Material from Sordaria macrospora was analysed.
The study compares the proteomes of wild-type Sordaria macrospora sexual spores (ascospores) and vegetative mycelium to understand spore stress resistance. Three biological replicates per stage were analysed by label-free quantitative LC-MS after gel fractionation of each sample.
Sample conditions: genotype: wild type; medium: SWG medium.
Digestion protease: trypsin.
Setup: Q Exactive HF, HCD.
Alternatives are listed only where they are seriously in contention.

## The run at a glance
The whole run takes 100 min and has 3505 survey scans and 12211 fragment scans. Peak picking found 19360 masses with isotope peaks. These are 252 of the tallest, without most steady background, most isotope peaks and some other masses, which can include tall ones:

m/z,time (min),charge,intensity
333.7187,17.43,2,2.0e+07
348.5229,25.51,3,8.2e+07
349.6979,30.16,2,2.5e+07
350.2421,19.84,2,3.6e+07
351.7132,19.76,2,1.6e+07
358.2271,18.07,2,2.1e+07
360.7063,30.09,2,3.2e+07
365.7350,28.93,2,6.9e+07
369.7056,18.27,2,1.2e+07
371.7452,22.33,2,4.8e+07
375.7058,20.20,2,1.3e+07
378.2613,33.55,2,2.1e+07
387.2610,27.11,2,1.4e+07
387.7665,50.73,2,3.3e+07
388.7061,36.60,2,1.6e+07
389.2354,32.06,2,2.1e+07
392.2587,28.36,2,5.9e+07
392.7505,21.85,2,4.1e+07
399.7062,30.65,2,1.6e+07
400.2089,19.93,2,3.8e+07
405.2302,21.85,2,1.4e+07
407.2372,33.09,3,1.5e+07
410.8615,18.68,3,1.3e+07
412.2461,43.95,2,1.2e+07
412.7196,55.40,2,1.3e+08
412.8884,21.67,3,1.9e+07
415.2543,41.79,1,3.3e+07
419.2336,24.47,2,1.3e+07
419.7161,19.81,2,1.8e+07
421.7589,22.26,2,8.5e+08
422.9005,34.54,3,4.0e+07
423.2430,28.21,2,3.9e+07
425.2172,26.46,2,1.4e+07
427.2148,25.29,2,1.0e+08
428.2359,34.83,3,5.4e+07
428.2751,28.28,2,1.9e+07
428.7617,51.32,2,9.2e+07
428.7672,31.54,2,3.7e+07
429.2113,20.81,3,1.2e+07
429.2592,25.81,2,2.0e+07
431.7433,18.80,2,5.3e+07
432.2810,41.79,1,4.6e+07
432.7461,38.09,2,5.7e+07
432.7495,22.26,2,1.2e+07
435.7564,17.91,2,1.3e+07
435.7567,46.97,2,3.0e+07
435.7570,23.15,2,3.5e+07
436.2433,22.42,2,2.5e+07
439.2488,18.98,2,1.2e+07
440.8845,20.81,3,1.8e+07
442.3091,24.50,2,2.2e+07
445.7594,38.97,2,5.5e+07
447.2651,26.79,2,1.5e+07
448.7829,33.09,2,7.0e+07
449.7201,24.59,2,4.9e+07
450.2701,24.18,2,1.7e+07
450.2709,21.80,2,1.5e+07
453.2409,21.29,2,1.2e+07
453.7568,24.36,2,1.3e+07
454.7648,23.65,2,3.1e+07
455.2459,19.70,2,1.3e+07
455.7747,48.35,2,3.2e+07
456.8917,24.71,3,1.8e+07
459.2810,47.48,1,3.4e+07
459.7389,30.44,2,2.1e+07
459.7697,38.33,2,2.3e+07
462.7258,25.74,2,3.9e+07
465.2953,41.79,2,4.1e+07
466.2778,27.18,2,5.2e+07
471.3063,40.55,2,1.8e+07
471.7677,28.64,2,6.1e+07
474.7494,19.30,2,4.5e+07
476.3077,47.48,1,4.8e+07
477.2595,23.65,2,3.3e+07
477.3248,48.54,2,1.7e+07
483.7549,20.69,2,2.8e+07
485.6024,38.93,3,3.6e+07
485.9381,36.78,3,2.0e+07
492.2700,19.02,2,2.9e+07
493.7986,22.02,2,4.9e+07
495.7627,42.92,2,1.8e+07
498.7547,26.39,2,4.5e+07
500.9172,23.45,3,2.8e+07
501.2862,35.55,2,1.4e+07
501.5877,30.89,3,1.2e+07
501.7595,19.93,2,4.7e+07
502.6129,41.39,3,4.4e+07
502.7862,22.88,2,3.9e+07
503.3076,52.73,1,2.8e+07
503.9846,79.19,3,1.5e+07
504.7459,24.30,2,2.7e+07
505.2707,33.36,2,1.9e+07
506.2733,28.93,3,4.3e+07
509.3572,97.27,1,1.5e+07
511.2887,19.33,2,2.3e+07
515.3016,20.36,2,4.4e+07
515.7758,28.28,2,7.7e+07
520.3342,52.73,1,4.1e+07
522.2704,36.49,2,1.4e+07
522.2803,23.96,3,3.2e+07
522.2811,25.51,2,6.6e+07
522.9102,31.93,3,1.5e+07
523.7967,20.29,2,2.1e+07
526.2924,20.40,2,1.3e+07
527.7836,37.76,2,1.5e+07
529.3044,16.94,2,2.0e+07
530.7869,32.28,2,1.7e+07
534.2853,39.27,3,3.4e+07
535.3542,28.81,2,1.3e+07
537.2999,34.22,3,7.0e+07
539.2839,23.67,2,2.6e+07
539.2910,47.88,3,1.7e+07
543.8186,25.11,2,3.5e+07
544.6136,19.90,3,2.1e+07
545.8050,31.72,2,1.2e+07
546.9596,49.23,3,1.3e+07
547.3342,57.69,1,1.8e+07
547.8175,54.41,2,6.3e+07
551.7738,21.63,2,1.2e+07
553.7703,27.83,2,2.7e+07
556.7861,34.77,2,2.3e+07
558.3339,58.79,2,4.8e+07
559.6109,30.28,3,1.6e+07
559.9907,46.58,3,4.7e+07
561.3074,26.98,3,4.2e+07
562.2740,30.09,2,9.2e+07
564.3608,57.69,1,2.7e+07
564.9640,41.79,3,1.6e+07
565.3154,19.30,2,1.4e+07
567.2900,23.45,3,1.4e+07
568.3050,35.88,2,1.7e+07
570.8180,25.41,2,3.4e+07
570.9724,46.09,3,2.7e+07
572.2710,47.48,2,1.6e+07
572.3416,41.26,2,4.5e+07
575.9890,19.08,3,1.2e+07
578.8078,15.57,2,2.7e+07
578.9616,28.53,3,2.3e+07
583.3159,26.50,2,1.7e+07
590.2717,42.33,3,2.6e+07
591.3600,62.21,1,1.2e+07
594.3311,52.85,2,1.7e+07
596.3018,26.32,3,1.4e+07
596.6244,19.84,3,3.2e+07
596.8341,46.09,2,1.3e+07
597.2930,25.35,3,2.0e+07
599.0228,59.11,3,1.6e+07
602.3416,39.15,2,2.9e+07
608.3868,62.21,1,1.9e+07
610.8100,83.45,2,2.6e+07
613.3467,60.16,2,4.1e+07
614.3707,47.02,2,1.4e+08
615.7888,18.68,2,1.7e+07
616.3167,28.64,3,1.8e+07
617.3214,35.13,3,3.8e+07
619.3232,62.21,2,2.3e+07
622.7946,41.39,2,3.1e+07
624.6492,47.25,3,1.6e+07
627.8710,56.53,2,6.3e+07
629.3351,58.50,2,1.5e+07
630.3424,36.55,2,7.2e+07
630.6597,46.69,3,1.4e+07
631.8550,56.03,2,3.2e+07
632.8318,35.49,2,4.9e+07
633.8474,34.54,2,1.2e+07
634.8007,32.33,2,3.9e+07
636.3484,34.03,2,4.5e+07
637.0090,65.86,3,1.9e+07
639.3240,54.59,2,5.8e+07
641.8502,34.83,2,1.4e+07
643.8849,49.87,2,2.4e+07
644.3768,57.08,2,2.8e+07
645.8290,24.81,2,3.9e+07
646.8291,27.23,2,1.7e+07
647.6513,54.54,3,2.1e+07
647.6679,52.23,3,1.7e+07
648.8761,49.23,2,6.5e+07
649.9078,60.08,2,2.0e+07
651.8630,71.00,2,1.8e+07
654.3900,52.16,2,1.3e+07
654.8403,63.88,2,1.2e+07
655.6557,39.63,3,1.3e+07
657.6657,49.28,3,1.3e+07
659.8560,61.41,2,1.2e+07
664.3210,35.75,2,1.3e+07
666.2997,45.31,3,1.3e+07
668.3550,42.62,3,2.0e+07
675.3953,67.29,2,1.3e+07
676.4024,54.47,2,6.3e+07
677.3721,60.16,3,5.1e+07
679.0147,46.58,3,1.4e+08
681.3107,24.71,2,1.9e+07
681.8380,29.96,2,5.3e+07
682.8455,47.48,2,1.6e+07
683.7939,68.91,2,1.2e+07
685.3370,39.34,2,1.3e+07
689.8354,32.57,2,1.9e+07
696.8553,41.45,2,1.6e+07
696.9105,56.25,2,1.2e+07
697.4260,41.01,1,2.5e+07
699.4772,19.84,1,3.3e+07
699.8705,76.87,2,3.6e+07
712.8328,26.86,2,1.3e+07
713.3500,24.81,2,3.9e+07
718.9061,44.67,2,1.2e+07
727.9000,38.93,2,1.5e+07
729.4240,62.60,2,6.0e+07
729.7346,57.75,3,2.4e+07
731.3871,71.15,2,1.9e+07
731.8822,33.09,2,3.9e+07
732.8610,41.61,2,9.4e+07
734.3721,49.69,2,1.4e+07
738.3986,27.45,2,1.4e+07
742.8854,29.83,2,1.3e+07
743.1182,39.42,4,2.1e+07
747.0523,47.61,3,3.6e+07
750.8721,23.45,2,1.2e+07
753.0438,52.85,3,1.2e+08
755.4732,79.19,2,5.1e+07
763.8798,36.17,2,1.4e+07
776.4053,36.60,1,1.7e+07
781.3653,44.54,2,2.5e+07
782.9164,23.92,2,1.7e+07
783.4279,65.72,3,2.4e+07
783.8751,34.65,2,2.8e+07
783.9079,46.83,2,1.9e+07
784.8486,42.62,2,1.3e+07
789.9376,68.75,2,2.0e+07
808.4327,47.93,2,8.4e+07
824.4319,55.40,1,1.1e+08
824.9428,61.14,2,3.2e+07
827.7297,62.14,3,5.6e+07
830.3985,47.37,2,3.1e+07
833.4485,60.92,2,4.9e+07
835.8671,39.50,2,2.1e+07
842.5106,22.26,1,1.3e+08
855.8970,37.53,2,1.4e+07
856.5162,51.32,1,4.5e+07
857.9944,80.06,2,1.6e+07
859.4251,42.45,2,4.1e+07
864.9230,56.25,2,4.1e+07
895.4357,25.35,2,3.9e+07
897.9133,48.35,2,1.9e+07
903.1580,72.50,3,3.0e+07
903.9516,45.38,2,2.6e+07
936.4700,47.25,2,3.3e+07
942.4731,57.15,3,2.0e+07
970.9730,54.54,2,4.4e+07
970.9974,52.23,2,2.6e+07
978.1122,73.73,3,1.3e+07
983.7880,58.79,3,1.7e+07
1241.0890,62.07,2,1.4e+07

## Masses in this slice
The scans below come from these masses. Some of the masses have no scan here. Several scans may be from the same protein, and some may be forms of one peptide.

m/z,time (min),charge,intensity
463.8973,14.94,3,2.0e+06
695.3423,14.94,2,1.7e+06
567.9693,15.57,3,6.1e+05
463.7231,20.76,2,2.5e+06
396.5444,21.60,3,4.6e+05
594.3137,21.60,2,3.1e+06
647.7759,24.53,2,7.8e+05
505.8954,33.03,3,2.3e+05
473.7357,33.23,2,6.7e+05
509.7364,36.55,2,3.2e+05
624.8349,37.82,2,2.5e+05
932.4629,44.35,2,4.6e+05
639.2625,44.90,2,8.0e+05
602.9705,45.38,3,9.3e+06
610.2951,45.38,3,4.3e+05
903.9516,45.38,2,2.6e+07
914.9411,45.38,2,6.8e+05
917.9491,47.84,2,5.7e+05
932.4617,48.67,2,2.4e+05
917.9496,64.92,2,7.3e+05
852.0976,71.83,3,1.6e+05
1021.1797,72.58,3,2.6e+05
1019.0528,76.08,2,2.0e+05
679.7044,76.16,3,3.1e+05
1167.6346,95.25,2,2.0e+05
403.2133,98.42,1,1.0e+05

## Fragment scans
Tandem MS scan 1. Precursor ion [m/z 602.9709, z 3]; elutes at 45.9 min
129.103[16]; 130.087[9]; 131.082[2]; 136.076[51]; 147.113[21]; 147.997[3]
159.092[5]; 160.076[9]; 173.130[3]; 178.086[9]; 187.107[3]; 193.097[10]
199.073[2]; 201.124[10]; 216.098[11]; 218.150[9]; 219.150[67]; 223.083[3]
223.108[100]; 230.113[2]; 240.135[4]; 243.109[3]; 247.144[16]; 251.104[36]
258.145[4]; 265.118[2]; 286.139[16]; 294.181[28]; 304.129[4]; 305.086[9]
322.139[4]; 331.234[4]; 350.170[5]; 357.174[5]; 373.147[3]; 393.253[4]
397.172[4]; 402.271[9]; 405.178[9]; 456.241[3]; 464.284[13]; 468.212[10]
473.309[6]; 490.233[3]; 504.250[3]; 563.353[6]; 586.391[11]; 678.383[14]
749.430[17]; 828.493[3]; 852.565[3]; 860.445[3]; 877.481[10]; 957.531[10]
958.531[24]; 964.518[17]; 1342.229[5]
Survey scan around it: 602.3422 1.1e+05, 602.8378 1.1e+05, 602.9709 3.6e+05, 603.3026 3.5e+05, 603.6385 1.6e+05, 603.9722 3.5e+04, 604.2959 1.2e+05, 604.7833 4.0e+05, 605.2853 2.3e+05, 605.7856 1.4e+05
Peptide call: SYVTGYTASQADVAVFK
Match confidence: 99%
From: Elongation factor 1-beta (SMACR_07431, A0A8S8ZQ80)
Assigned peaks: 223.108 (a2); 219.150 (internal VF-CO); 136.076 (immonium Y); 251.104 (b2); 294.181 (y2); 147.113 (y1); 749.430 (y7); 964.518 (y9); 129.103 (y1-H2O); 286.139 (internal ADV); 247.144 (internal VF); 678.383 (y6); 464.284 (y4); 216.098 (internal SQ); 201.124 (internal VT); 877.481 (y8); 130.087 (y1-NH3); 563.353 (y5); 350.170 (b3); 240.135 (internal VTG-H2O); 393.253 (y3); 322.139 (internal TGY); 258.145 (internal VTG); 304.129 (internal TGY-H2O); 860.445 (y16 2+); 173.130 (internal VT-CO); 490.233 (b5-H2O); 265.118 (internal YT)

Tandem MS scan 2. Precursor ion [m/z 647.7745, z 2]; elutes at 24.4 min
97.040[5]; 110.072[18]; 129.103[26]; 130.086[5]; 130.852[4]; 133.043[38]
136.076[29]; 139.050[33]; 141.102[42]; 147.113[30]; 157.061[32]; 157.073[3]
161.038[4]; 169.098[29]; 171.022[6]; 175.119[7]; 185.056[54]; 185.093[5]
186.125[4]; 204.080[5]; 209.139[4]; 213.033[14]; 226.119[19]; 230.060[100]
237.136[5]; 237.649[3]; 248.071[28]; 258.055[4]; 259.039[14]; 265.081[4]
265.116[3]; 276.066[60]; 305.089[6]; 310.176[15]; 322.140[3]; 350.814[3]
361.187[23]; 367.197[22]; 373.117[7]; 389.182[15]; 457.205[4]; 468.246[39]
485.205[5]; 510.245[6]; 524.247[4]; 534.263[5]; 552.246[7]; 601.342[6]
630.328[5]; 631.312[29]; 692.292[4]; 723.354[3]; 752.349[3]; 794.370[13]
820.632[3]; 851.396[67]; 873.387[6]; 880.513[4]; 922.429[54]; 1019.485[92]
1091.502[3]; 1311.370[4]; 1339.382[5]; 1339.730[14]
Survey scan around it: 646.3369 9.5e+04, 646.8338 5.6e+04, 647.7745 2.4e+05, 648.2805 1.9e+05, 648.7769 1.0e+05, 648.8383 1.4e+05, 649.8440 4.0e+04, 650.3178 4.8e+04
Peptide call: C[+57.0215]DPAGYYTGYK
Match confidence: 99%
From: Proteasome alpha-type subunits domain-containing protein (SMACR_05500, A0A8S9A1W0)
Assigned peaks: 1019.485 (y9); 851.396 (y7); 276.066 (b2); 922.429 (y8); 141.102 (internal PA-CO); 468.246 (y4); 133.043 (a1); 147.113 (y1); 136.076 (immonium Y); 169.098 (internal PA); 631.312 (y5); 248.071 (a2); 129.103 (y1-H2O); 367.197 (y3); 226.119 (internal PAG); 389.182 (y6-NH3 2+); 310.176 (y2); 794.370 (y6); 373.117 (b3); 552.246 (internal PAGYY); 510.245 (y9 2+); 130.086 (y1-NH3); 485.205 (internal GYYT); 258.055 (b2-H2O); 265.116 (internal YT); 322.140 (internal YTG)

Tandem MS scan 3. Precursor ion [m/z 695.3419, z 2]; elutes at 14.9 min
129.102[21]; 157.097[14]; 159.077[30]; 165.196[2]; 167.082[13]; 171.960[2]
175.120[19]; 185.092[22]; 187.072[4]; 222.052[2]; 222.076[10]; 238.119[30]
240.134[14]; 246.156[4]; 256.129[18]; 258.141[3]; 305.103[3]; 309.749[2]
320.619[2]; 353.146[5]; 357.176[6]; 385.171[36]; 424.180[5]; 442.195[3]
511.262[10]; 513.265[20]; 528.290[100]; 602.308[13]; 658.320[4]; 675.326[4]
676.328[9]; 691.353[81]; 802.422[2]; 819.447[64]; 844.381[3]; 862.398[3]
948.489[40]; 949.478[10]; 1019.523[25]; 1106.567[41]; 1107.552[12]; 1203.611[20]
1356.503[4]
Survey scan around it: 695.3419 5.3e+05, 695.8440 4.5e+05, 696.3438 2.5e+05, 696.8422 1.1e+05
Peptide call: DAPSAEKYPNAAR
Match confidence: 99%
From: Elongation factor 1-beta (SMACR_07431, A0A8S8ZQ80)
Assigned peaks: 528.290 (y5); 691.353 (y6); 819.447 (y7); 1106.567 (y10); 948.489 (y8); 385.171 (internal PSAE); 159.077 (a2); 1019.523 (y9); 185.092 (internal PS); 513.265 (internal PSAEK); 1203.611 (y11); 175.120 (y1); 256.129 (a3); 157.097 (internal PS-CO); 602.308 (y11 2+); 167.082 (internal PS-H2O); 511.262 (y5-NH3); 676.328 (internal PSAEKY); 353.146 (b4-H2O); 424.180 (b5-H2O); 246.156 (y2); 187.072 (b2); 862.398 (b8); 442.195 (b5); 844.381 (b8-H2O); 802.422 (y7-NH3)

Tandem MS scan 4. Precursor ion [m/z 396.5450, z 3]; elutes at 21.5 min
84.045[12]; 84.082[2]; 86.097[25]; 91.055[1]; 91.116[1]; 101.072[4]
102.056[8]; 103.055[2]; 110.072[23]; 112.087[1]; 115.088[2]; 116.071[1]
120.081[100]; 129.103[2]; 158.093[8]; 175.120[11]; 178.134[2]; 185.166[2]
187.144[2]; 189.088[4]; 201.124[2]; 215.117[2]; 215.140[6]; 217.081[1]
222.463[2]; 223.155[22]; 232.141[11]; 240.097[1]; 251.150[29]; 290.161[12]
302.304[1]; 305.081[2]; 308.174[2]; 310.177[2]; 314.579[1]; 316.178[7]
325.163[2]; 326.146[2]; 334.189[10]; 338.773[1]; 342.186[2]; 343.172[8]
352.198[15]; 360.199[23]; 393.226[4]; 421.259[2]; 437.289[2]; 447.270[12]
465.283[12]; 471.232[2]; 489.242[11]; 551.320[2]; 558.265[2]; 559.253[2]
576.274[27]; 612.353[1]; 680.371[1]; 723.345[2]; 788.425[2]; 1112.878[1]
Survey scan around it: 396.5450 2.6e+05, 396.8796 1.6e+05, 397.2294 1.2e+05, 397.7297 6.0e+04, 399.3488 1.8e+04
Peptide call: HITIFSEQGR
Match confidence: 99%
From: Proteasome alpha-type subunits domain-containing protein (SMACR_05500, A0A8S9A1W0)
Assigned peaks: 120.081 (immonium F); 251.150 (b2); 576.274 (y5); 86.097 (immonium L/I); 360.199 (y3); 110.072 (immonium H); 223.155 (a2); 352.198 (b3); 447.270 (b4-H2O); 84.045 (immonium E-H2O); 465.283 (b4); 489.242 (y4); 175.120 (y1); 232.141 (y2); 334.189 (b3-H2O); 343.172 (y3-NH3); 102.056 (immonium E); 158.093 (y1-NH3); 215.140 (internal IT); 189.088 (internal SE-CO); 101.072 (immonium Q); 471.232 (y4-H2O); 558.265 (y5-H2O); 723.345 (y6); 437.289 (a4); 342.186 (y3-H2O); 215.117 (y2-NH3); 187.144 (internal IT-CO); 559.253 (y5-NH3); 612.353 (b5); 217.081 (internal SE); 112.087 (immonium R-NH3)

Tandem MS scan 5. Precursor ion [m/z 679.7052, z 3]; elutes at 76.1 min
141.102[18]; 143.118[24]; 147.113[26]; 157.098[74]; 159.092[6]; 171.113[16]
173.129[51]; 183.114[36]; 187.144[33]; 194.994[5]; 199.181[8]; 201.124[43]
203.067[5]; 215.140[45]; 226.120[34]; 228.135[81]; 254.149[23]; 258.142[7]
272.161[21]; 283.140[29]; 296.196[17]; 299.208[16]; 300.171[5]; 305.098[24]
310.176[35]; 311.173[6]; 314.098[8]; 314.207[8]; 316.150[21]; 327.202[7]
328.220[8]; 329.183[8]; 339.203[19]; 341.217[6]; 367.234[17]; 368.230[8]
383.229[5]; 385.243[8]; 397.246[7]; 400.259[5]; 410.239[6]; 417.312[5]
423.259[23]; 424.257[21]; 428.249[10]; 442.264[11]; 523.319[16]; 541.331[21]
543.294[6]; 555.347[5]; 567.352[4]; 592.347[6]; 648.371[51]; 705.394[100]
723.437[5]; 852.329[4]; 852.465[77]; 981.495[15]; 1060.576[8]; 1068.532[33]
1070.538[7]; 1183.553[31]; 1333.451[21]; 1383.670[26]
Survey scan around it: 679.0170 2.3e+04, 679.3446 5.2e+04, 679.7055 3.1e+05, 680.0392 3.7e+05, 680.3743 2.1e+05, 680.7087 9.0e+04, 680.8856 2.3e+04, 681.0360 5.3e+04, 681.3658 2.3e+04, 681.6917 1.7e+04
Peptide call: GVAVTLISLDSEFGPQLYK
Match confidence: 99%
From: Proteasome alpha-type subunits domain-containing protein (SMACR_05500, A0A8S9A1W0)
Assigned peaks: 705.394 (y6); 228.135 (b3); 852.465 (y7); 157.098 (b2); 648.371 (y5); 173.129 (internal VT-CO); 215.140 (internal TL); 201.124 (internal VT); 183.114 (internal VT-H2O); 310.176 (y2); 226.120 (internal PQ); 187.144 (internal TL-CO); 1068.532 (y9); 1183.553 (y10); 283.140 (internal GPQ); 147.113 (y1); 1383.670 (y12); 143.118 (internal VA-CO); 423.259 (y3); 254.149 (internal AVT-H2O); 541.331 (b6); 272.161 (internal AVT); 316.150 (internal SLD); 339.203 (internal PQL); 296.196 (internal VTL-H2O); 171.113 (internal VA); 299.208 (a4); 523.319 (b6-H2O); 981.495 (y8); 428.249 (b5); 385.243 (internal AVTL); 328.220 (internal TLI); 314.207 (internal VTL); 327.202 (b4); 410.239 (b5-H2O); 203.067 (internal DS); 723.437 (b8-H2O)

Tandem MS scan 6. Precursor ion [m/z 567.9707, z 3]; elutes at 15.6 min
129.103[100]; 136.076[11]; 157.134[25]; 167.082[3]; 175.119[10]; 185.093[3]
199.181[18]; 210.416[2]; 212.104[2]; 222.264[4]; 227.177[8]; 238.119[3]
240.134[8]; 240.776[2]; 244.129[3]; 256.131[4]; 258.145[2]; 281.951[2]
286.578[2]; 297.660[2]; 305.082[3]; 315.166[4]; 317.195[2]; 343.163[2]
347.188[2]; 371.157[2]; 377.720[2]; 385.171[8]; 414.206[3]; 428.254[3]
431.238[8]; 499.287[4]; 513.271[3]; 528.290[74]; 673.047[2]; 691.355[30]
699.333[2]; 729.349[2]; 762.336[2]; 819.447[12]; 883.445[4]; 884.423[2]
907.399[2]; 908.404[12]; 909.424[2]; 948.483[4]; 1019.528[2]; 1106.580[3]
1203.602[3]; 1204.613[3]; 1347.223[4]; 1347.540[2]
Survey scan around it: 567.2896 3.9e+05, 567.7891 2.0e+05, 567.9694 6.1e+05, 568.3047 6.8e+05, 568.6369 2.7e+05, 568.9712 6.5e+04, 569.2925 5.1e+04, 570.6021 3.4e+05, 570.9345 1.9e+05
Compared with scan 3, the neutral mass is about 312.22 Da heavier. The peaks in common include that scan's y1, y5, y6, y7, y8, y9 and y11. Shifted by that mass: that scan's b2 to 499.287 (b5 here).
Peptide call: ALKDAPSAEKYPNAAR
Match confidence: 99%
From: Elongation factor 1-beta (SMACR_07431, A0A8S8ZQ80)
Assigned peaks: 528.290 (y5); 691.355 (y6); 157.134 (a2); 819.447 (y7); 136.076 (immonium Y); 175.119 (y1); 431.238 (y4); 385.171 (internal PSAE); 240.134 (internal EK-H2O); 315.166 (internal KDA); 948.483 (y8); 499.287 (b5); 256.131 (y5-NH3 2+); 883.445 (b9); 414.206 (y4-NH3); 428.254 (b4); 1204.613 (y11 M+1); 1203.602 (y11); 513.271 (internal PSAEK); 167.082 (internal PS-H2O); 244.129 (internal KD); 185.093 (internal PS); 1019.528 (y9); 212.104 (internal PN); 258.145 (internal EK); 317.195 (y3); 371.157 (internal DAPS)

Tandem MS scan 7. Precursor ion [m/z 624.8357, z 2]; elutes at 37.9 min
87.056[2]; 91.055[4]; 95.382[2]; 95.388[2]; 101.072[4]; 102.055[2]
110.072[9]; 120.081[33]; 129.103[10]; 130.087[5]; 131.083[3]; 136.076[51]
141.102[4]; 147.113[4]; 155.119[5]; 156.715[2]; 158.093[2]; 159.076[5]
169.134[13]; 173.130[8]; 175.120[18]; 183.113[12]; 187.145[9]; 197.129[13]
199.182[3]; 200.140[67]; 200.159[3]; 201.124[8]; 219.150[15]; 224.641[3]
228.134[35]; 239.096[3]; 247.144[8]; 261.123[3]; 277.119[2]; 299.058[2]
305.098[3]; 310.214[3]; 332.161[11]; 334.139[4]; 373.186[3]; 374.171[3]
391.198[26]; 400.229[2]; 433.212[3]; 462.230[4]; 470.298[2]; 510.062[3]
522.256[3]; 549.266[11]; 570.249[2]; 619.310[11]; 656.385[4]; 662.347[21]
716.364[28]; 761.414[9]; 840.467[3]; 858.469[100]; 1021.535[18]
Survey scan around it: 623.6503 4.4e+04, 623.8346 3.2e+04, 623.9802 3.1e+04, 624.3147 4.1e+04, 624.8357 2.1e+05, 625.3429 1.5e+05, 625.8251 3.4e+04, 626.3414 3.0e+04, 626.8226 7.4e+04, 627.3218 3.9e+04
Peptide call: NLYPVLSATDR
Match confidence: 99%
From: Protein YIP (SMACR_01712, A0A8S9A6T7)
Assigned peaks: 858.469 (b8); 200.140 (a2); 136.076 (immonium Y); 228.134 (b2); 391.198 (b3); 662.347 (y6); 1021.535 (y9); 175.120 (y1); 169.134 (internal PV-CO); 197.129 (internal PV); 183.113 (internal LS-H2O); 549.266 (y5); 761.414 (y7); 173.130 (internal LS-CO); 201.124 (internal LS); 159.076 (internal SA); 462.230 (y4); 374.171 (b3-NH3); 131.083 (internal SA-CO); 373.186 (b3-H2O); 840.467 (b8-H2O); 310.214 (internal PVL); 261.123 (internal YP); 158.093 (y1-NH3); 87.056 (a1)

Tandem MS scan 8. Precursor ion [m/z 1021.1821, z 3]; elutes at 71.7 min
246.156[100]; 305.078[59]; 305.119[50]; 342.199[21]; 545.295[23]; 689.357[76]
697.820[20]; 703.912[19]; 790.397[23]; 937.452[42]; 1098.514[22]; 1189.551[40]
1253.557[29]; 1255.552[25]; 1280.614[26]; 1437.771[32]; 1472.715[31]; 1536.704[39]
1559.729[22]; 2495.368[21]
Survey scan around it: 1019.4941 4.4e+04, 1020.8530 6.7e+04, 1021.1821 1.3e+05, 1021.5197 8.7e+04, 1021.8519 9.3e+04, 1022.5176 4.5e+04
Peptide call: LIDPSSVSHIFQISPSVGC[+57.0215]VM[+15.9949]TGSIADAR isolated at M+1
Match confidence: 90%
From: Proteasome alpha-type subunits domain-containing protein (SMACR_05500, A0A8S9A1W0)
Assigned peaks: 246.156 (y2); 689.357 (y7); 937.452 (y9); 1536.704 (y15); 1437.771 (b13); 1472.715 (y15-CH4SO); 1253.557 (y12); 545.295 (y5); 790.397 (y8); 342.199 (b3)

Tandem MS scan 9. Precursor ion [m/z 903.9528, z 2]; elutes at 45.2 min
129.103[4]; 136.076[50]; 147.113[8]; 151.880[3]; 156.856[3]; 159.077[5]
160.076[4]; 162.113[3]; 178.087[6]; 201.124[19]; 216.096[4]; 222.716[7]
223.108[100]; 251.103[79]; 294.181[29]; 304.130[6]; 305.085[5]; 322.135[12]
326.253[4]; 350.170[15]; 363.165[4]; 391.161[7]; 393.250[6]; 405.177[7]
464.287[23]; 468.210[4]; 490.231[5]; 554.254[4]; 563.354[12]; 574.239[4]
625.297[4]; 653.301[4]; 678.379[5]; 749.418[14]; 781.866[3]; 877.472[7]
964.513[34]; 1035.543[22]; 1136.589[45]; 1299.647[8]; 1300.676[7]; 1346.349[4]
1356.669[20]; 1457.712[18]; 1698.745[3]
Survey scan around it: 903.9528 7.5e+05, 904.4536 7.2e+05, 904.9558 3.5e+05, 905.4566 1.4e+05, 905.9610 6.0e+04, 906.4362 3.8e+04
The same neutral mass as scan 1, at another charge. Recurring here: scan 1's y2, y3, y4, y5, y6, y7, y8 and y9.
Peptide call: SYVTGYTASQADVAVFK
Match confidence: 99%
From: Elongation factor 1-beta (SMACR_07431, A0A8S8ZQ80)
Assigned peaks: 223.108 (a2); 251.103 (b2); 136.076 (immonium Y); 1136.589 (y11); 964.513 (y9); 294.181 (y2); 464.287 (y4); 1035.543 (y10); 1356.669 (y13); 201.124 (internal VT); 1457.712 (y14); 350.170 (b3); 749.418 (y7); 563.354 (y5); 147.113 (y1); 1299.647 (y12); 877.472 (y8); 393.250 (y3); 490.231 (b5-H2O); 678.379 (y6); 159.077 (internal TG); 129.103 (y1-H2O); 216.096 (internal SQ); 653.301 (b6-H2O)

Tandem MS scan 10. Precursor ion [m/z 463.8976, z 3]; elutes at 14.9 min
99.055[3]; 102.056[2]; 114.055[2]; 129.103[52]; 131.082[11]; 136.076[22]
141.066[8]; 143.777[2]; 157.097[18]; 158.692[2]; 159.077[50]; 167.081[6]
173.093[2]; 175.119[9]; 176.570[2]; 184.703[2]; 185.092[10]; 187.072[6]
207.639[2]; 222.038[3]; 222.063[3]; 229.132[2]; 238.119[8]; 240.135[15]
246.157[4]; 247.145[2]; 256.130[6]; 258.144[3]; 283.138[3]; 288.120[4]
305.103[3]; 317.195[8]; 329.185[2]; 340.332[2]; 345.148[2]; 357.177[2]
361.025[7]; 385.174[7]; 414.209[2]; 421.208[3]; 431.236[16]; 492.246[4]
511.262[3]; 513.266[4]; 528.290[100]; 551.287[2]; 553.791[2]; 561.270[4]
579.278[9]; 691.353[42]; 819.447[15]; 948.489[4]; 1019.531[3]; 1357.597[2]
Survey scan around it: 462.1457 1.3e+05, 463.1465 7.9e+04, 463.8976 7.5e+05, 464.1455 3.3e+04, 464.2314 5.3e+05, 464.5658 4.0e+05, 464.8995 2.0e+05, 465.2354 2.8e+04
The same neutral mass as scan 3, in a different charge state and at about the same time. The peaks in common include that scan's b2, y1, y2, y5, y6, y7, y8 and y9.
Peptide call: DAPSAEKYPNAAR
Match confidence: 99%
From: Elongation factor 1-beta (SMACR_07431, A0A8S8ZQ80)
Assigned peaks: 528.290 (y5); 159.077 (a2); 691.353 (y6); 136.076 (immonium Y); 157.097 (internal PS-CO); 431.236 (y4); 819.447 (y7); 240.135 (internal EK-H2O); 185.092 (internal PS); 175.119 (y1); 317.195 (y3); 385.174 (internal PSAE); 256.130 (a3); 187.072 (b2); 167.081 (internal PS-H2O); 948.489 (y8); 288.120 (internal SAE); 513.266 (internal PSAEK); 492.246 (internal AEKY); 246.157 (y2); 511.262 (y5-NH3); 421.208 (internal EKY); 258.144 (internal EK); 1019.531 (y9); 414.209 (y4-NH3); 553.791 (y10 2+); 102.056 (immonium E); 329.185 (internal AEK); 229.132 (y2-NH3)

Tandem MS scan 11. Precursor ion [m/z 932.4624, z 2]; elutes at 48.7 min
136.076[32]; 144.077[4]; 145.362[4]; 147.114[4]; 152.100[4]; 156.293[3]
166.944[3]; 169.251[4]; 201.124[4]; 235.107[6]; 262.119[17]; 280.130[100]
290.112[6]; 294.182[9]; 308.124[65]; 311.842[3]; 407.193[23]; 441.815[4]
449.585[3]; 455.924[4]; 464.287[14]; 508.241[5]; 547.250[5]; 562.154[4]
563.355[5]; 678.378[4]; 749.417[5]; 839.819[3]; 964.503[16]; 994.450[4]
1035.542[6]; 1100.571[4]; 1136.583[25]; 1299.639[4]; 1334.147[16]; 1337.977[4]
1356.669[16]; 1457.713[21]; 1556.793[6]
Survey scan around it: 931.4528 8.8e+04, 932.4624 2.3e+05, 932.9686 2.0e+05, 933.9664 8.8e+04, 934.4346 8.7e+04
Compared with scan 9, the neutral mass is about 57.02 Da heavier. Recurring here: that scan's y6, y7, y9, y10, y11, y12, y13 and y14. Shifted by that mass: that scan's b2 to 308.124, b3 to 407.193.
Peptide call: [+57.0215]-SYVTGYTASQADVAVFK
Match confidence: 70%
Other candidates: anything else (confidence 30%)
From: Elongation factor 1-beta (SMACR_07431, A0A8S8ZQ80), if the peptide is right
Assigned peaks: 280.130 (a2); 308.124 (b2); 136.076 (immonium Y); 1136.583 (y11); 407.193 (b3); 1457.713 (y14); 1356.669 (y13); 964.503 (y9); 464.287 (y4); 294.182 (y2); 290.112 (b2-H2O); 1035.542 (y10); 1556.793 (y15); 563.355 (y5); 508.241 (b4); 547.250 (b5-H2O); 749.417 (y7); 678.378 (y6); 201.124 (internal VT); 147.114 (y1); 1299.639 (y12)

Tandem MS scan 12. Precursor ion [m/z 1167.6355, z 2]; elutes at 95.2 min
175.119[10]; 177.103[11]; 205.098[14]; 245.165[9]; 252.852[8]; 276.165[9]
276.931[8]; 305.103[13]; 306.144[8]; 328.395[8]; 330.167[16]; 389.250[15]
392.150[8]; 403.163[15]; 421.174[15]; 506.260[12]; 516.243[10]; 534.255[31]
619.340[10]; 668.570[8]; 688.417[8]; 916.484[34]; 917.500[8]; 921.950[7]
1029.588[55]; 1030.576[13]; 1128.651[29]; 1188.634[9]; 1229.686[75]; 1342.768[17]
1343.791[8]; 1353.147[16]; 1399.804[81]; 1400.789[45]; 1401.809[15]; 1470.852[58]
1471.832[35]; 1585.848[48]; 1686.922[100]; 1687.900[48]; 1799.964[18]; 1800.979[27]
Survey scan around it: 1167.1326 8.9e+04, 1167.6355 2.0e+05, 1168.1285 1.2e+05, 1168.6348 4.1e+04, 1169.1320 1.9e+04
Peptide call: GFTDLLTDAGLTVLNNWLLTR isolated at M+1
Match confidence: 99%
From: Elongation factor 1-beta (SMACR_07431, A0A8S8ZQ80)
Assigned peaks: 1686.922 (y15); 1399.804 (y12); 1229.686 (y10); 1470.852 (y13); 1029.588 (y8); 1585.848 (y14); 916.484 (y7); 534.255 (b5); 1128.651 (y9); 1342.768 (y11); 330.167 (internal TDL); 389.250 (y3); 403.163 (b4-H2O); 421.174 (b4); 205.098 (b2); 506.260 (a5); 177.103 (a2); 175.119 (y1); 516.243 (b5-H2O); 276.165 (y2); 306.144 (b3); 688.417 (y5)

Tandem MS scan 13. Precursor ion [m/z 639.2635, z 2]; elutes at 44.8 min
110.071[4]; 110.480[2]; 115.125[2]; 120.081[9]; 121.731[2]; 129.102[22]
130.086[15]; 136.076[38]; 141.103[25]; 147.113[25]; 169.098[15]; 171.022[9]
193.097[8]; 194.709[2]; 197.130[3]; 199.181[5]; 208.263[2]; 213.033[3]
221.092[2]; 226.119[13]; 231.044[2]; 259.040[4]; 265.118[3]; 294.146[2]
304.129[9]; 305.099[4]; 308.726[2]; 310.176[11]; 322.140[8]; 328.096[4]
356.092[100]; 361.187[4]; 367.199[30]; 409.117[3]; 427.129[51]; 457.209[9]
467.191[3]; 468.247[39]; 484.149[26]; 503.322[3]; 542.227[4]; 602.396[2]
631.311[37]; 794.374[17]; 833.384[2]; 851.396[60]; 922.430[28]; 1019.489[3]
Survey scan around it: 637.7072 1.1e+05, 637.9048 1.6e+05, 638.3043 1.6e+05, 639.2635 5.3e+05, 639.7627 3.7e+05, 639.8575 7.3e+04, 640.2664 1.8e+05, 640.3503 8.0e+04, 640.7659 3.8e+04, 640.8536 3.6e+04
Against scan 2, the neutral mass is about 17.02 Da lighter. Shared peaks include scan 2's y2, y3, y4, y5, y6, y7, y8 and y9. Shifted by that mass: that scan's b2 to 259.040, b3 to 356.092.
Peptide call: C[+39.9949]DPAGYYTGYK
Match confidence: 75%
Other candidates: anything else (confidence 25%)
From: Proteasome alpha-type subunits domain-containing protein (SMACR_05500, A0A8S9A1W0), if the peptide is right
Assigned peaks: 356.092 (b3); 851.396 (y7); 427.129 (b4); 468.247 (y4); 136.076 (immonium Y); 631.311 (y5); 367.199 (y3); 922.430 (y8); 484.149 (b5); 141.103 (internal PA-CO); 147.113 (y1); 129.102 (y1-H2O); 794.374 (y6); 169.098 (internal PA); 130.086 (y1-NH3); 226.119 (internal PAG); 310.176 (y2); 304.129 (internal YTG-H2O); 322.140 (internal YTG); 193.097 (internal GY-CO); 259.040 (b2); 328.096 (a3); 1019.489 (y9); 265.118 (internal YT); 409.117 (b4-H2O); 833.384 (y7-H2O); 231.044 (a2); 221.092 (internal GY)

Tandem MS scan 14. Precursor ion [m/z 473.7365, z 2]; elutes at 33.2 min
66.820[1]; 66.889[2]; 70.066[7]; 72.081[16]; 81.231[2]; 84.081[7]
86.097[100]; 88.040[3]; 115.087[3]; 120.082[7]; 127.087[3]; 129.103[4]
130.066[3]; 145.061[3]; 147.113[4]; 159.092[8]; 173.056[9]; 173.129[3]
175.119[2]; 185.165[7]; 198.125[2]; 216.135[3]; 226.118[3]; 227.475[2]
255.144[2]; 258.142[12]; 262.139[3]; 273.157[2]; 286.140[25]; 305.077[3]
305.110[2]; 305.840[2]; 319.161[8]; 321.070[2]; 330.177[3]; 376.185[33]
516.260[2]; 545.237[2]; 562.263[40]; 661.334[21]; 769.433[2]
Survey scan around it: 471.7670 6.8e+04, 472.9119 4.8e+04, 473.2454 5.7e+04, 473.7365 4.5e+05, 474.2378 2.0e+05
Peptide call: DGLVWGGS[+27.9949]K
Match confidence: 90%
From: Elongation factor 1-beta (SMACR_07431, A0A8S8ZQ80)
Assigned peaks: 86.097 (immonium L/I); 562.263 (y5); 376.185 (y4); 286.140 (b3); 661.334 (y6); 72.081 (immonium V); 258.142 (a3); 173.056 (b2); 319.161 (y3); 159.092 (immonium W); 84.081 (immonium K-NH3); 147.113 (y1); 129.103 (y1-H2O); 88.040 (a1); 145.061 (a2); 262.139 (y2); 545.237 (y5-NH3)

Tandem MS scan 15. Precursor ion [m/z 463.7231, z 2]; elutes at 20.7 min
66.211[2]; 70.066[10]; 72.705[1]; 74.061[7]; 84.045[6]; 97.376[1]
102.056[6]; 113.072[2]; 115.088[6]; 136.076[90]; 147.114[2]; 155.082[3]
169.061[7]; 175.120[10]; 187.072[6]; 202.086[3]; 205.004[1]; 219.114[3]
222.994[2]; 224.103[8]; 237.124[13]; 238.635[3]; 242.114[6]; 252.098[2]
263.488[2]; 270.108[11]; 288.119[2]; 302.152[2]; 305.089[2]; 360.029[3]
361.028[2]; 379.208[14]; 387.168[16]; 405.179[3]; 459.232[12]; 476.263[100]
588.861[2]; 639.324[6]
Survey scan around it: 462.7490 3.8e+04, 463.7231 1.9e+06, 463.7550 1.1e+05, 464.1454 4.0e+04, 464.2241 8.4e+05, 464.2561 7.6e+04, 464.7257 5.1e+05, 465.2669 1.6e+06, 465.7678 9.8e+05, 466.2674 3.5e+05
Peptide call: EGTYPGFR
Match confidence: 99%
From: Proteasome alpha-type subunits domain-containing protein (SMACR_05500, A0A8S9A1W0)
Assigned peaks: 476.263 (y4); 136.076 (immonium Y); 379.208 (y3); 459.232 (y4-NH3); 270.108 (b3-H2O); 175.120 (y1); 70.066 (immonium P); 169.061 (b2-H2O); 74.061 (immonium T); 102.056 (a1); 639.324 (y5); 187.072 (b2); 84.045 (immonium E-H2O); 238.635 (y4 2+); 155.082 (internal PG); 288.119 (b3); 302.152 (internal PGF)

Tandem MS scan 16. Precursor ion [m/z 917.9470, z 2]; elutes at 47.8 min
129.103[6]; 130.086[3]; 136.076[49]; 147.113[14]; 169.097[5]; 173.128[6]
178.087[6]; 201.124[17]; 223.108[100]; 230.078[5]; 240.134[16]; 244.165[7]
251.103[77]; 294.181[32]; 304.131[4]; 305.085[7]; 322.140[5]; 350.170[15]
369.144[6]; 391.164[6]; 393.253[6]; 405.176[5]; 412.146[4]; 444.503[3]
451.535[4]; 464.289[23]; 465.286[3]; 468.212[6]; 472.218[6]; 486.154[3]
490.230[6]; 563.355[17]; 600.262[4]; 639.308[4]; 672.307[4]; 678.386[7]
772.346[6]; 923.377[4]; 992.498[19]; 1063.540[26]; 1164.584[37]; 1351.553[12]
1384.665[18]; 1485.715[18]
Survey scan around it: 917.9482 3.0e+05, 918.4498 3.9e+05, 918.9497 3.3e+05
Relative to scan 9, this peptide measures about 27.99 Da heavier. The peaks in common include that scan's b2, b3, y1, y2, y3, y4, y5 and y6. Shifted by that mass: scan 9's y9 to 992.498, y10 to 1063.540, y11 to 1164.584, y13 to 1384.665, y14 to 1485.715.
Peptide call: SYVTGYTAS[+27.9949]QADVAVFK
Match confidence: 85%
Other candidates: anything else (confidence 15%)
From: Elongation factor 1-beta (SMACR_07431, A0A8S8ZQ80)
Assigned peaks: 223.108 (a2); 251.103 (b2); 136.076 (immonium Y); 1164.584 (y11); 294.181 (y2); 1063.540 (y10); 464.289 (y4); 992.498 (y9); 1485.715 (y14); 1384.665 (y13); 563.355 (y5); 201.124 (internal VT); 350.170 (b3); 147.113 (y1); 678.386 (y6); 129.103 (y1-H2O); 490.230 (b5-H2O); 173.128 (internal VT-CO); 772.346 (b7); 393.253 (y3); 322.140 (internal TGY); 304.131 (internal TGY-H2O); 130.086 (y1-NH3)

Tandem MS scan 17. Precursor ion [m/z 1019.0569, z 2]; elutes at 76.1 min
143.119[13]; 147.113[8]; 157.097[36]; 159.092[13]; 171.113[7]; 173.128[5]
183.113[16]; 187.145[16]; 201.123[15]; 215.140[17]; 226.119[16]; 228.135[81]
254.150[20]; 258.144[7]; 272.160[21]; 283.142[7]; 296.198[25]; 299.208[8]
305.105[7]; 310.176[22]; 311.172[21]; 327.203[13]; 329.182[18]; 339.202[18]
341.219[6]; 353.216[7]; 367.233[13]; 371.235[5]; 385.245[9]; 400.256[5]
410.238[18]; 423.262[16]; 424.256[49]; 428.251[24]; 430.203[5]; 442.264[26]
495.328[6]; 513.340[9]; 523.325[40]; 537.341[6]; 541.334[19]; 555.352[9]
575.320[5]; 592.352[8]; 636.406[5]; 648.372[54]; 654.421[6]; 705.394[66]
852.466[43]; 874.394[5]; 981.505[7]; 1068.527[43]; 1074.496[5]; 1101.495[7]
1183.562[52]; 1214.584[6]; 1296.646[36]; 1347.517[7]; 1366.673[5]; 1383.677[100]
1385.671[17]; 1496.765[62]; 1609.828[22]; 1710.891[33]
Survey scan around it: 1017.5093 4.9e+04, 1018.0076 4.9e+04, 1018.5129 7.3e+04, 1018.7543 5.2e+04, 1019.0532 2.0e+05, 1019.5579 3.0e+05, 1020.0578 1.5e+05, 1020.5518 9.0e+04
The same neutral mass as scan 5, at another charge and at about the same time. Shared peaks include scan 5's y3, y5, y6, y7, y8, y9, y10 and y12.
Peptide call: GVAVTLISLDSEFGPQLYK
Match confidence: 99%
From: Proteasome alpha-type subunits domain-containing protein (SMACR_05500, A0A8S9A1W0)
Assigned peaks: 1383.677 (y12); 228.135 (b3); 705.394 (y6); 1496.765 (y13); 648.372 (y5); 1183.562 (y10); 852.466 (y7); 1068.527 (y9); 523.325 (b6-H2O); 1296.646 (y11); 157.097 (b2); 1710.891 (y15); 428.251 (b5); 310.176 (y2); 272.160 (internal AVT); 254.150 (internal AVT-H2O); 541.334 (b6); 410.238 (b5-H2O); 339.202 (internal PQL); 215.140 (internal TL); 183.113 (internal VT-H2O); 226.119 (internal PQ); 423.262 (y3); 187.145 (internal TL-CO); 201.123 (internal VT); 327.203 (b4); 143.119 (internal VA-CO); 513.340 (a6); 385.245 (internal AVTL); 299.208 (a4); 147.113 (y1); 981.505 (y8); 283.142 (internal GPQ); 171.113 (internal VA); 654.421 (b7); 636.406 (b7-H2O); 400.256 (a5); 173.128 (internal VT-CO)

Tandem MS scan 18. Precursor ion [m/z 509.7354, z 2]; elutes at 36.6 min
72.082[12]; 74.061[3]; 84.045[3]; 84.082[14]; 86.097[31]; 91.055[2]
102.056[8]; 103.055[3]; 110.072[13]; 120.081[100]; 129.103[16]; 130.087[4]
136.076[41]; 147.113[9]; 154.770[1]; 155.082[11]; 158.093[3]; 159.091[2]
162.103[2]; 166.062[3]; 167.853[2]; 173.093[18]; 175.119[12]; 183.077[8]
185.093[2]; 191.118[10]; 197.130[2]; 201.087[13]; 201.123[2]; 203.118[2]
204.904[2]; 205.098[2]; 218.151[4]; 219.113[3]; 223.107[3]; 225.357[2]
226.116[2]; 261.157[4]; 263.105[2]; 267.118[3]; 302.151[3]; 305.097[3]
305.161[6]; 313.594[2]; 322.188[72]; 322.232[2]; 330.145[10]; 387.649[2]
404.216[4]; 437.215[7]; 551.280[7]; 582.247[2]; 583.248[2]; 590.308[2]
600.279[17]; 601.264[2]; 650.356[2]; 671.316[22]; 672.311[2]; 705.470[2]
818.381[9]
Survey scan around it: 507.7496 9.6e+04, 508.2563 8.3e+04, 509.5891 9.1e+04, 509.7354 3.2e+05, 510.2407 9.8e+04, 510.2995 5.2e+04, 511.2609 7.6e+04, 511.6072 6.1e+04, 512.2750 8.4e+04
Peptide call: EAFAYDFR
Match confidence: 99%
From: Protein YIP (SMACR_01712, A0A8S9A6T7)
Assigned peaks: 120.081 (immonium F); 322.188 (y2); 136.076 (immonium Y); 671.316 (y5); 173.093 (a2); 600.279 (y4); 201.087 (b2); 175.119 (y1); 330.145 (b3-H2O); 191.118 (internal AF-CO); 818.381 (y6); 183.077 (b2-H2O); 102.056 (a1); 437.215 (y3); 305.161 (y2-NH3); 84.045 (immonium E-H2O); 158.093 (y1-NH3); 219.113 (internal AF); 263.105 (internal DF); 583.248 (y4-NH3)

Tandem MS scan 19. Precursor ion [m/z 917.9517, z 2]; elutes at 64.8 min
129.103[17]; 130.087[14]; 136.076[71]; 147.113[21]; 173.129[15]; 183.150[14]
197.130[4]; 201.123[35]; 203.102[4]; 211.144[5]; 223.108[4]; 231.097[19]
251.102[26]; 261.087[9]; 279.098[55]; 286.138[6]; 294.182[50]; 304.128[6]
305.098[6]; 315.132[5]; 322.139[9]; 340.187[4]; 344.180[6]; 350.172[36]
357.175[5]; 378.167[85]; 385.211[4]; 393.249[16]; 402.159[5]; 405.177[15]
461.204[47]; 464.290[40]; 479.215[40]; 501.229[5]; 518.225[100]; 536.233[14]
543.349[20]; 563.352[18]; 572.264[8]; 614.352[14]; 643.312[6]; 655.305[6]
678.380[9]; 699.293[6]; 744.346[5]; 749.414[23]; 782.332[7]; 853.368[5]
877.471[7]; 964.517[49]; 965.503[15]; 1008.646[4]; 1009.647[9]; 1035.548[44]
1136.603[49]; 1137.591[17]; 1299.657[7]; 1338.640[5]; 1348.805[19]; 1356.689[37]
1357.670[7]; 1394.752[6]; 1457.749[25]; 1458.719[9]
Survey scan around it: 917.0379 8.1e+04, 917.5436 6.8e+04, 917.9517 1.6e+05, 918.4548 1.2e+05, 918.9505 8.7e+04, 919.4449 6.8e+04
The same precursor as scan 16, but 17 min later. A modification may sit on another residue here, which would move the fragments between the two sites. Recurring here: scan 16's y1, y2, y3, y4, y5 and y6.
Peptide call: [+27.9949]-SYVTGYTASQADVAVFK
Match confidence: 75%
Other candidates: S[+27.9949]YVTGYTASQADVAVFK (confidence 10%)
From: Elongation factor 1-beta (SMACR_07431, A0A8S8ZQ80)
Assigned peaks (top candidate): 518.225 (b5-H2O); 378.167 (b3); 136.076 (immonium Y); 279.098 (b2); 294.182 (y2); 964.517 (y9); 1136.603 (y11); 461.204 (b4-H2O); 1035.548 (y10); 479.215 (b4); 464.290 (y4); 1356.689 (y13); 350.172 (a3); 201.123 (internal VT); 251.102 (a2); 1457.749 (y14); 749.414 (y7); 147.113 (y1); 563.352 (y5); 129.103 (y1-H2O); 393.249 (y3); 173.129 (internal VT-CO); 536.233 (b5); 130.087 (y1-NH3); 261.087 (b2-H2O); 322.139 (internal TGY); 678.380 (y6); 782.332 (b7-H2O); 877.471 (y8); 1299.657 (y12); 286.138 (internal ADV); 304.128 (internal TGY-H2O); 699.293 (b6); 357.175 (internal ADVA); 402.159 (internal SQAD); 315.132 (internal QAD); 853.368 (b8-H2O); 385.211 (internal DVAV)

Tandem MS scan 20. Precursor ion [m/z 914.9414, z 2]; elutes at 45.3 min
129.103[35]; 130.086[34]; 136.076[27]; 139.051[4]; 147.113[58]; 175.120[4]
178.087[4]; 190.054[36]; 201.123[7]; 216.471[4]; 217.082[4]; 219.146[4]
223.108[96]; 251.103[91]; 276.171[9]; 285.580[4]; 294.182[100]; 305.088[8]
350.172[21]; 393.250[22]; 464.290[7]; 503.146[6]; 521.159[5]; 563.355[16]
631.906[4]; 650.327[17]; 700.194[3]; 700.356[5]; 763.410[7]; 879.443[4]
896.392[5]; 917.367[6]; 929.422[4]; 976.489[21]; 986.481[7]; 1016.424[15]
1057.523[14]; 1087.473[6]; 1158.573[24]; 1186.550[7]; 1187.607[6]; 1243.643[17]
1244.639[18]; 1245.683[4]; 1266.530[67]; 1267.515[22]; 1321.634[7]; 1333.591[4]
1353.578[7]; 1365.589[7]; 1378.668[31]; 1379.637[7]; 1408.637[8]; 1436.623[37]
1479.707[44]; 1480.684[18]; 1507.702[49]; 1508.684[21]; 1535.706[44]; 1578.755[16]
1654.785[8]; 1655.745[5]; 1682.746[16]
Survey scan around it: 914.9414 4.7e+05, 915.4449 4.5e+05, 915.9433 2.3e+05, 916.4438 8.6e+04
Compared with scan 9, the neutral mass is about 21.98 Da heavier. The peaks in common include scan 9's b2, b3, y1, y2, y3, y4 and y5. Moved by the same mass: that scan's y6 to 700.356, y9 to 986.481, y10 to 1057.523, y11 to 1158.573, y12 to 1321.634.
Peptide call: SYVTGYTASQADVAVFK plus a sodium ion in place of a proton (+21.982 Da), site not determined
Match confidence: 90%
From: Elongation factor 1-beta (SMACR_07431, A0A8S8ZQ80)
Assigned peaks: 294.182 (y2); 223.108 (a2); 251.103 (b2); 1266.530 (b12); 147.113 (y1); 1507.702 (a15); 1535.706 (b15); 1479.707 (y14); 1436.623 (b14); 129.103 (y1-H2O); 130.086 (y1-NH3); 1378.668 (y13); 136.076 (immonium Y); 1158.573 (y11); 393.250 (y3); 350.172 (b3); 1578.755 (y15); 563.355 (y5); 1682.746 (b16); 1057.523 (y10); 276.171 (y2-H2O); 1408.637 (a14); 1321.634 (y12); 464.290 (y4); 201.123 (internal VT); 986.481 (y9); 1365.589 (b13); 700.356 (y6)

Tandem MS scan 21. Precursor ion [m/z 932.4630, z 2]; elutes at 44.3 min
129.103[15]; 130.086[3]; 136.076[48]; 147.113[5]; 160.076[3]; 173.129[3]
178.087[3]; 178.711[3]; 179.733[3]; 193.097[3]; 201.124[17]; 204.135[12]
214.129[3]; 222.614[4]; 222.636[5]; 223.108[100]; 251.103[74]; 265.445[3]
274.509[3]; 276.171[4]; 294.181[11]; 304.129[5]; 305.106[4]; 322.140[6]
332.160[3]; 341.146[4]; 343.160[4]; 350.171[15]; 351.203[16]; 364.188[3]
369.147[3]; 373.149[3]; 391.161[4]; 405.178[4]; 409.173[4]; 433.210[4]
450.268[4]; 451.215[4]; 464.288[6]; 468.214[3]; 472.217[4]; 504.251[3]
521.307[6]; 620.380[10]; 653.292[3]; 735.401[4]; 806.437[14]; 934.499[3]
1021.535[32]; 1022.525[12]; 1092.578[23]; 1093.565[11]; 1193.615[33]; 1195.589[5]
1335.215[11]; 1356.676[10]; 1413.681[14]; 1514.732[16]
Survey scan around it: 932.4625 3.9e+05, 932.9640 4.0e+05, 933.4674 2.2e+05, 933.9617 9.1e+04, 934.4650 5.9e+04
Peptide call: none found

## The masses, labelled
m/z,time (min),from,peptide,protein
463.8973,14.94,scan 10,DAPSAEKYPNAAR,Elongation factor 1-beta (A0A8S8ZQ80)
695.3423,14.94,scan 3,DAPSAEKYPNAAR,Elongation factor 1-beta (A0A8S8ZQ80)
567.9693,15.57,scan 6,ALKDAPSAEKYPNAAR,Elongation factor 1-beta (A0A8S8ZQ80)
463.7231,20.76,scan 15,EGTYPGFR,Proteasome alpha-type subunits domain-containing protein (A0A8S9A1W0)
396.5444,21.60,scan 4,HITIFSEQGR,Proteasome alpha-type subunits domain-containing protein (A0A8S9A1W0)
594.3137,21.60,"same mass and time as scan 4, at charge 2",HITIFSEQGR,Proteasome alpha-type subunits domain-containing protein (A0A8S9A1W0)
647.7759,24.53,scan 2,C[+57.0215]DPAGYYTGYK,Proteasome alpha-type subunits domain-containing protein (A0A8S9A1W0)
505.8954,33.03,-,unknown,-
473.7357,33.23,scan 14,DGLVWGGS[+27.9949]K,Elongation factor 1-beta (A0A8S8ZQ80)
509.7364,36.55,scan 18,EAFAYDFR,Protein YIP (A0A8S9A6T7)
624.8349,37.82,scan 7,NLYPVLSATDR,Protein YIP (A0A8S9A6T7)
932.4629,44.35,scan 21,unknown,-
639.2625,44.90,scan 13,C[+39.9949]DPAGYYTGYK (uncertain),"Proteasome alpha-type subunits domain-containing protein (A0A8S9A1W0), if the peptide is right"
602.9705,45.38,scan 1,SYVTGYTASQADVAVFK,Elongation factor 1-beta (A0A8S8ZQ80)
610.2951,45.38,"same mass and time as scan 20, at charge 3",SYVTGYTASQADVAVFK with a sodium ion in place of a proton (+21.982 Da) (unlocalised),Elongation factor 1-beta (A0A8S8ZQ80)
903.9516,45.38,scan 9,SYVTGYTASQADVAVFK,Elongation factor 1-beta (A0A8S8ZQ80)
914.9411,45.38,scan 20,SYVTGYTASQADVAVFK + a sodium ion in place of a proton (+21.982 Da) (site open),Elongation factor 1-beta (A0A8S8ZQ80)
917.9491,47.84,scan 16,SYVTGYTAS[+27.9949]QADVAVFK,Elongation factor 1-beta (A0A8S8ZQ80)
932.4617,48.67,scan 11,[+57.0215]-SYVTGYTASQADVAVFK (uncertain),"Elongation factor 1-beta (A0A8S8ZQ80), if the peptide is right"
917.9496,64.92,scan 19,[+27.9949]-SYVTGYTASQADVAVFK (site uncertain),Elongation factor 1-beta (A0A8S8ZQ80)
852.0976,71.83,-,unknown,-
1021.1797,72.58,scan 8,LIDPSSVSHIFQISPSVGC[+57.0215]VM[+15.9949]TGSIADAR isolated at M+1,Proteasome alpha-type subunits domain-containing protein (A0A8S9A1W0)
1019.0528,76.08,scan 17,GVAVTLISLDSEFGPQLYK,Proteasome alpha-type subunits domain-containing protein (A0A8S9A1W0)
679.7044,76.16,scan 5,GVAVTLISLDSEFGPQLYK,Proteasome alpha-type subunits domain-containing protein (A0A8S9A1W0)
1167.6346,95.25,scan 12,GFTDLLTDAGLTVLNNWLLTR isolated at M+1,Elongation factor 1-beta (A0A8S8ZQ80)
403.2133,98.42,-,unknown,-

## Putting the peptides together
- Scans 1, 3, 6, 9, 10, 12, 14, 16, 19 and 20: 5 peptides of Elongation factor 1-beta (SMACR_07431, A0A8S8ZQ80). These scans cover residues 2-55 and 173-181 of its 230 residues. Scan 11 may belong here too.
- Scans 2, 4, 5, 8, 15 and 17: 5 peptides of Proteasome alpha-type subunits domain-containing protein (SMACR_05500, A0A8S9A1W0). These scans cover residues 10-19, 58-86, 133-162 and 229-236 of its 254 residues. Scan 13 may belong here too.
- Scans 7 and 18: 2 peptides of Protein YIP (SMACR_01712, A0A8S9A6T7). These scans cover residues 154-161 and 242-252 of its 311 residues.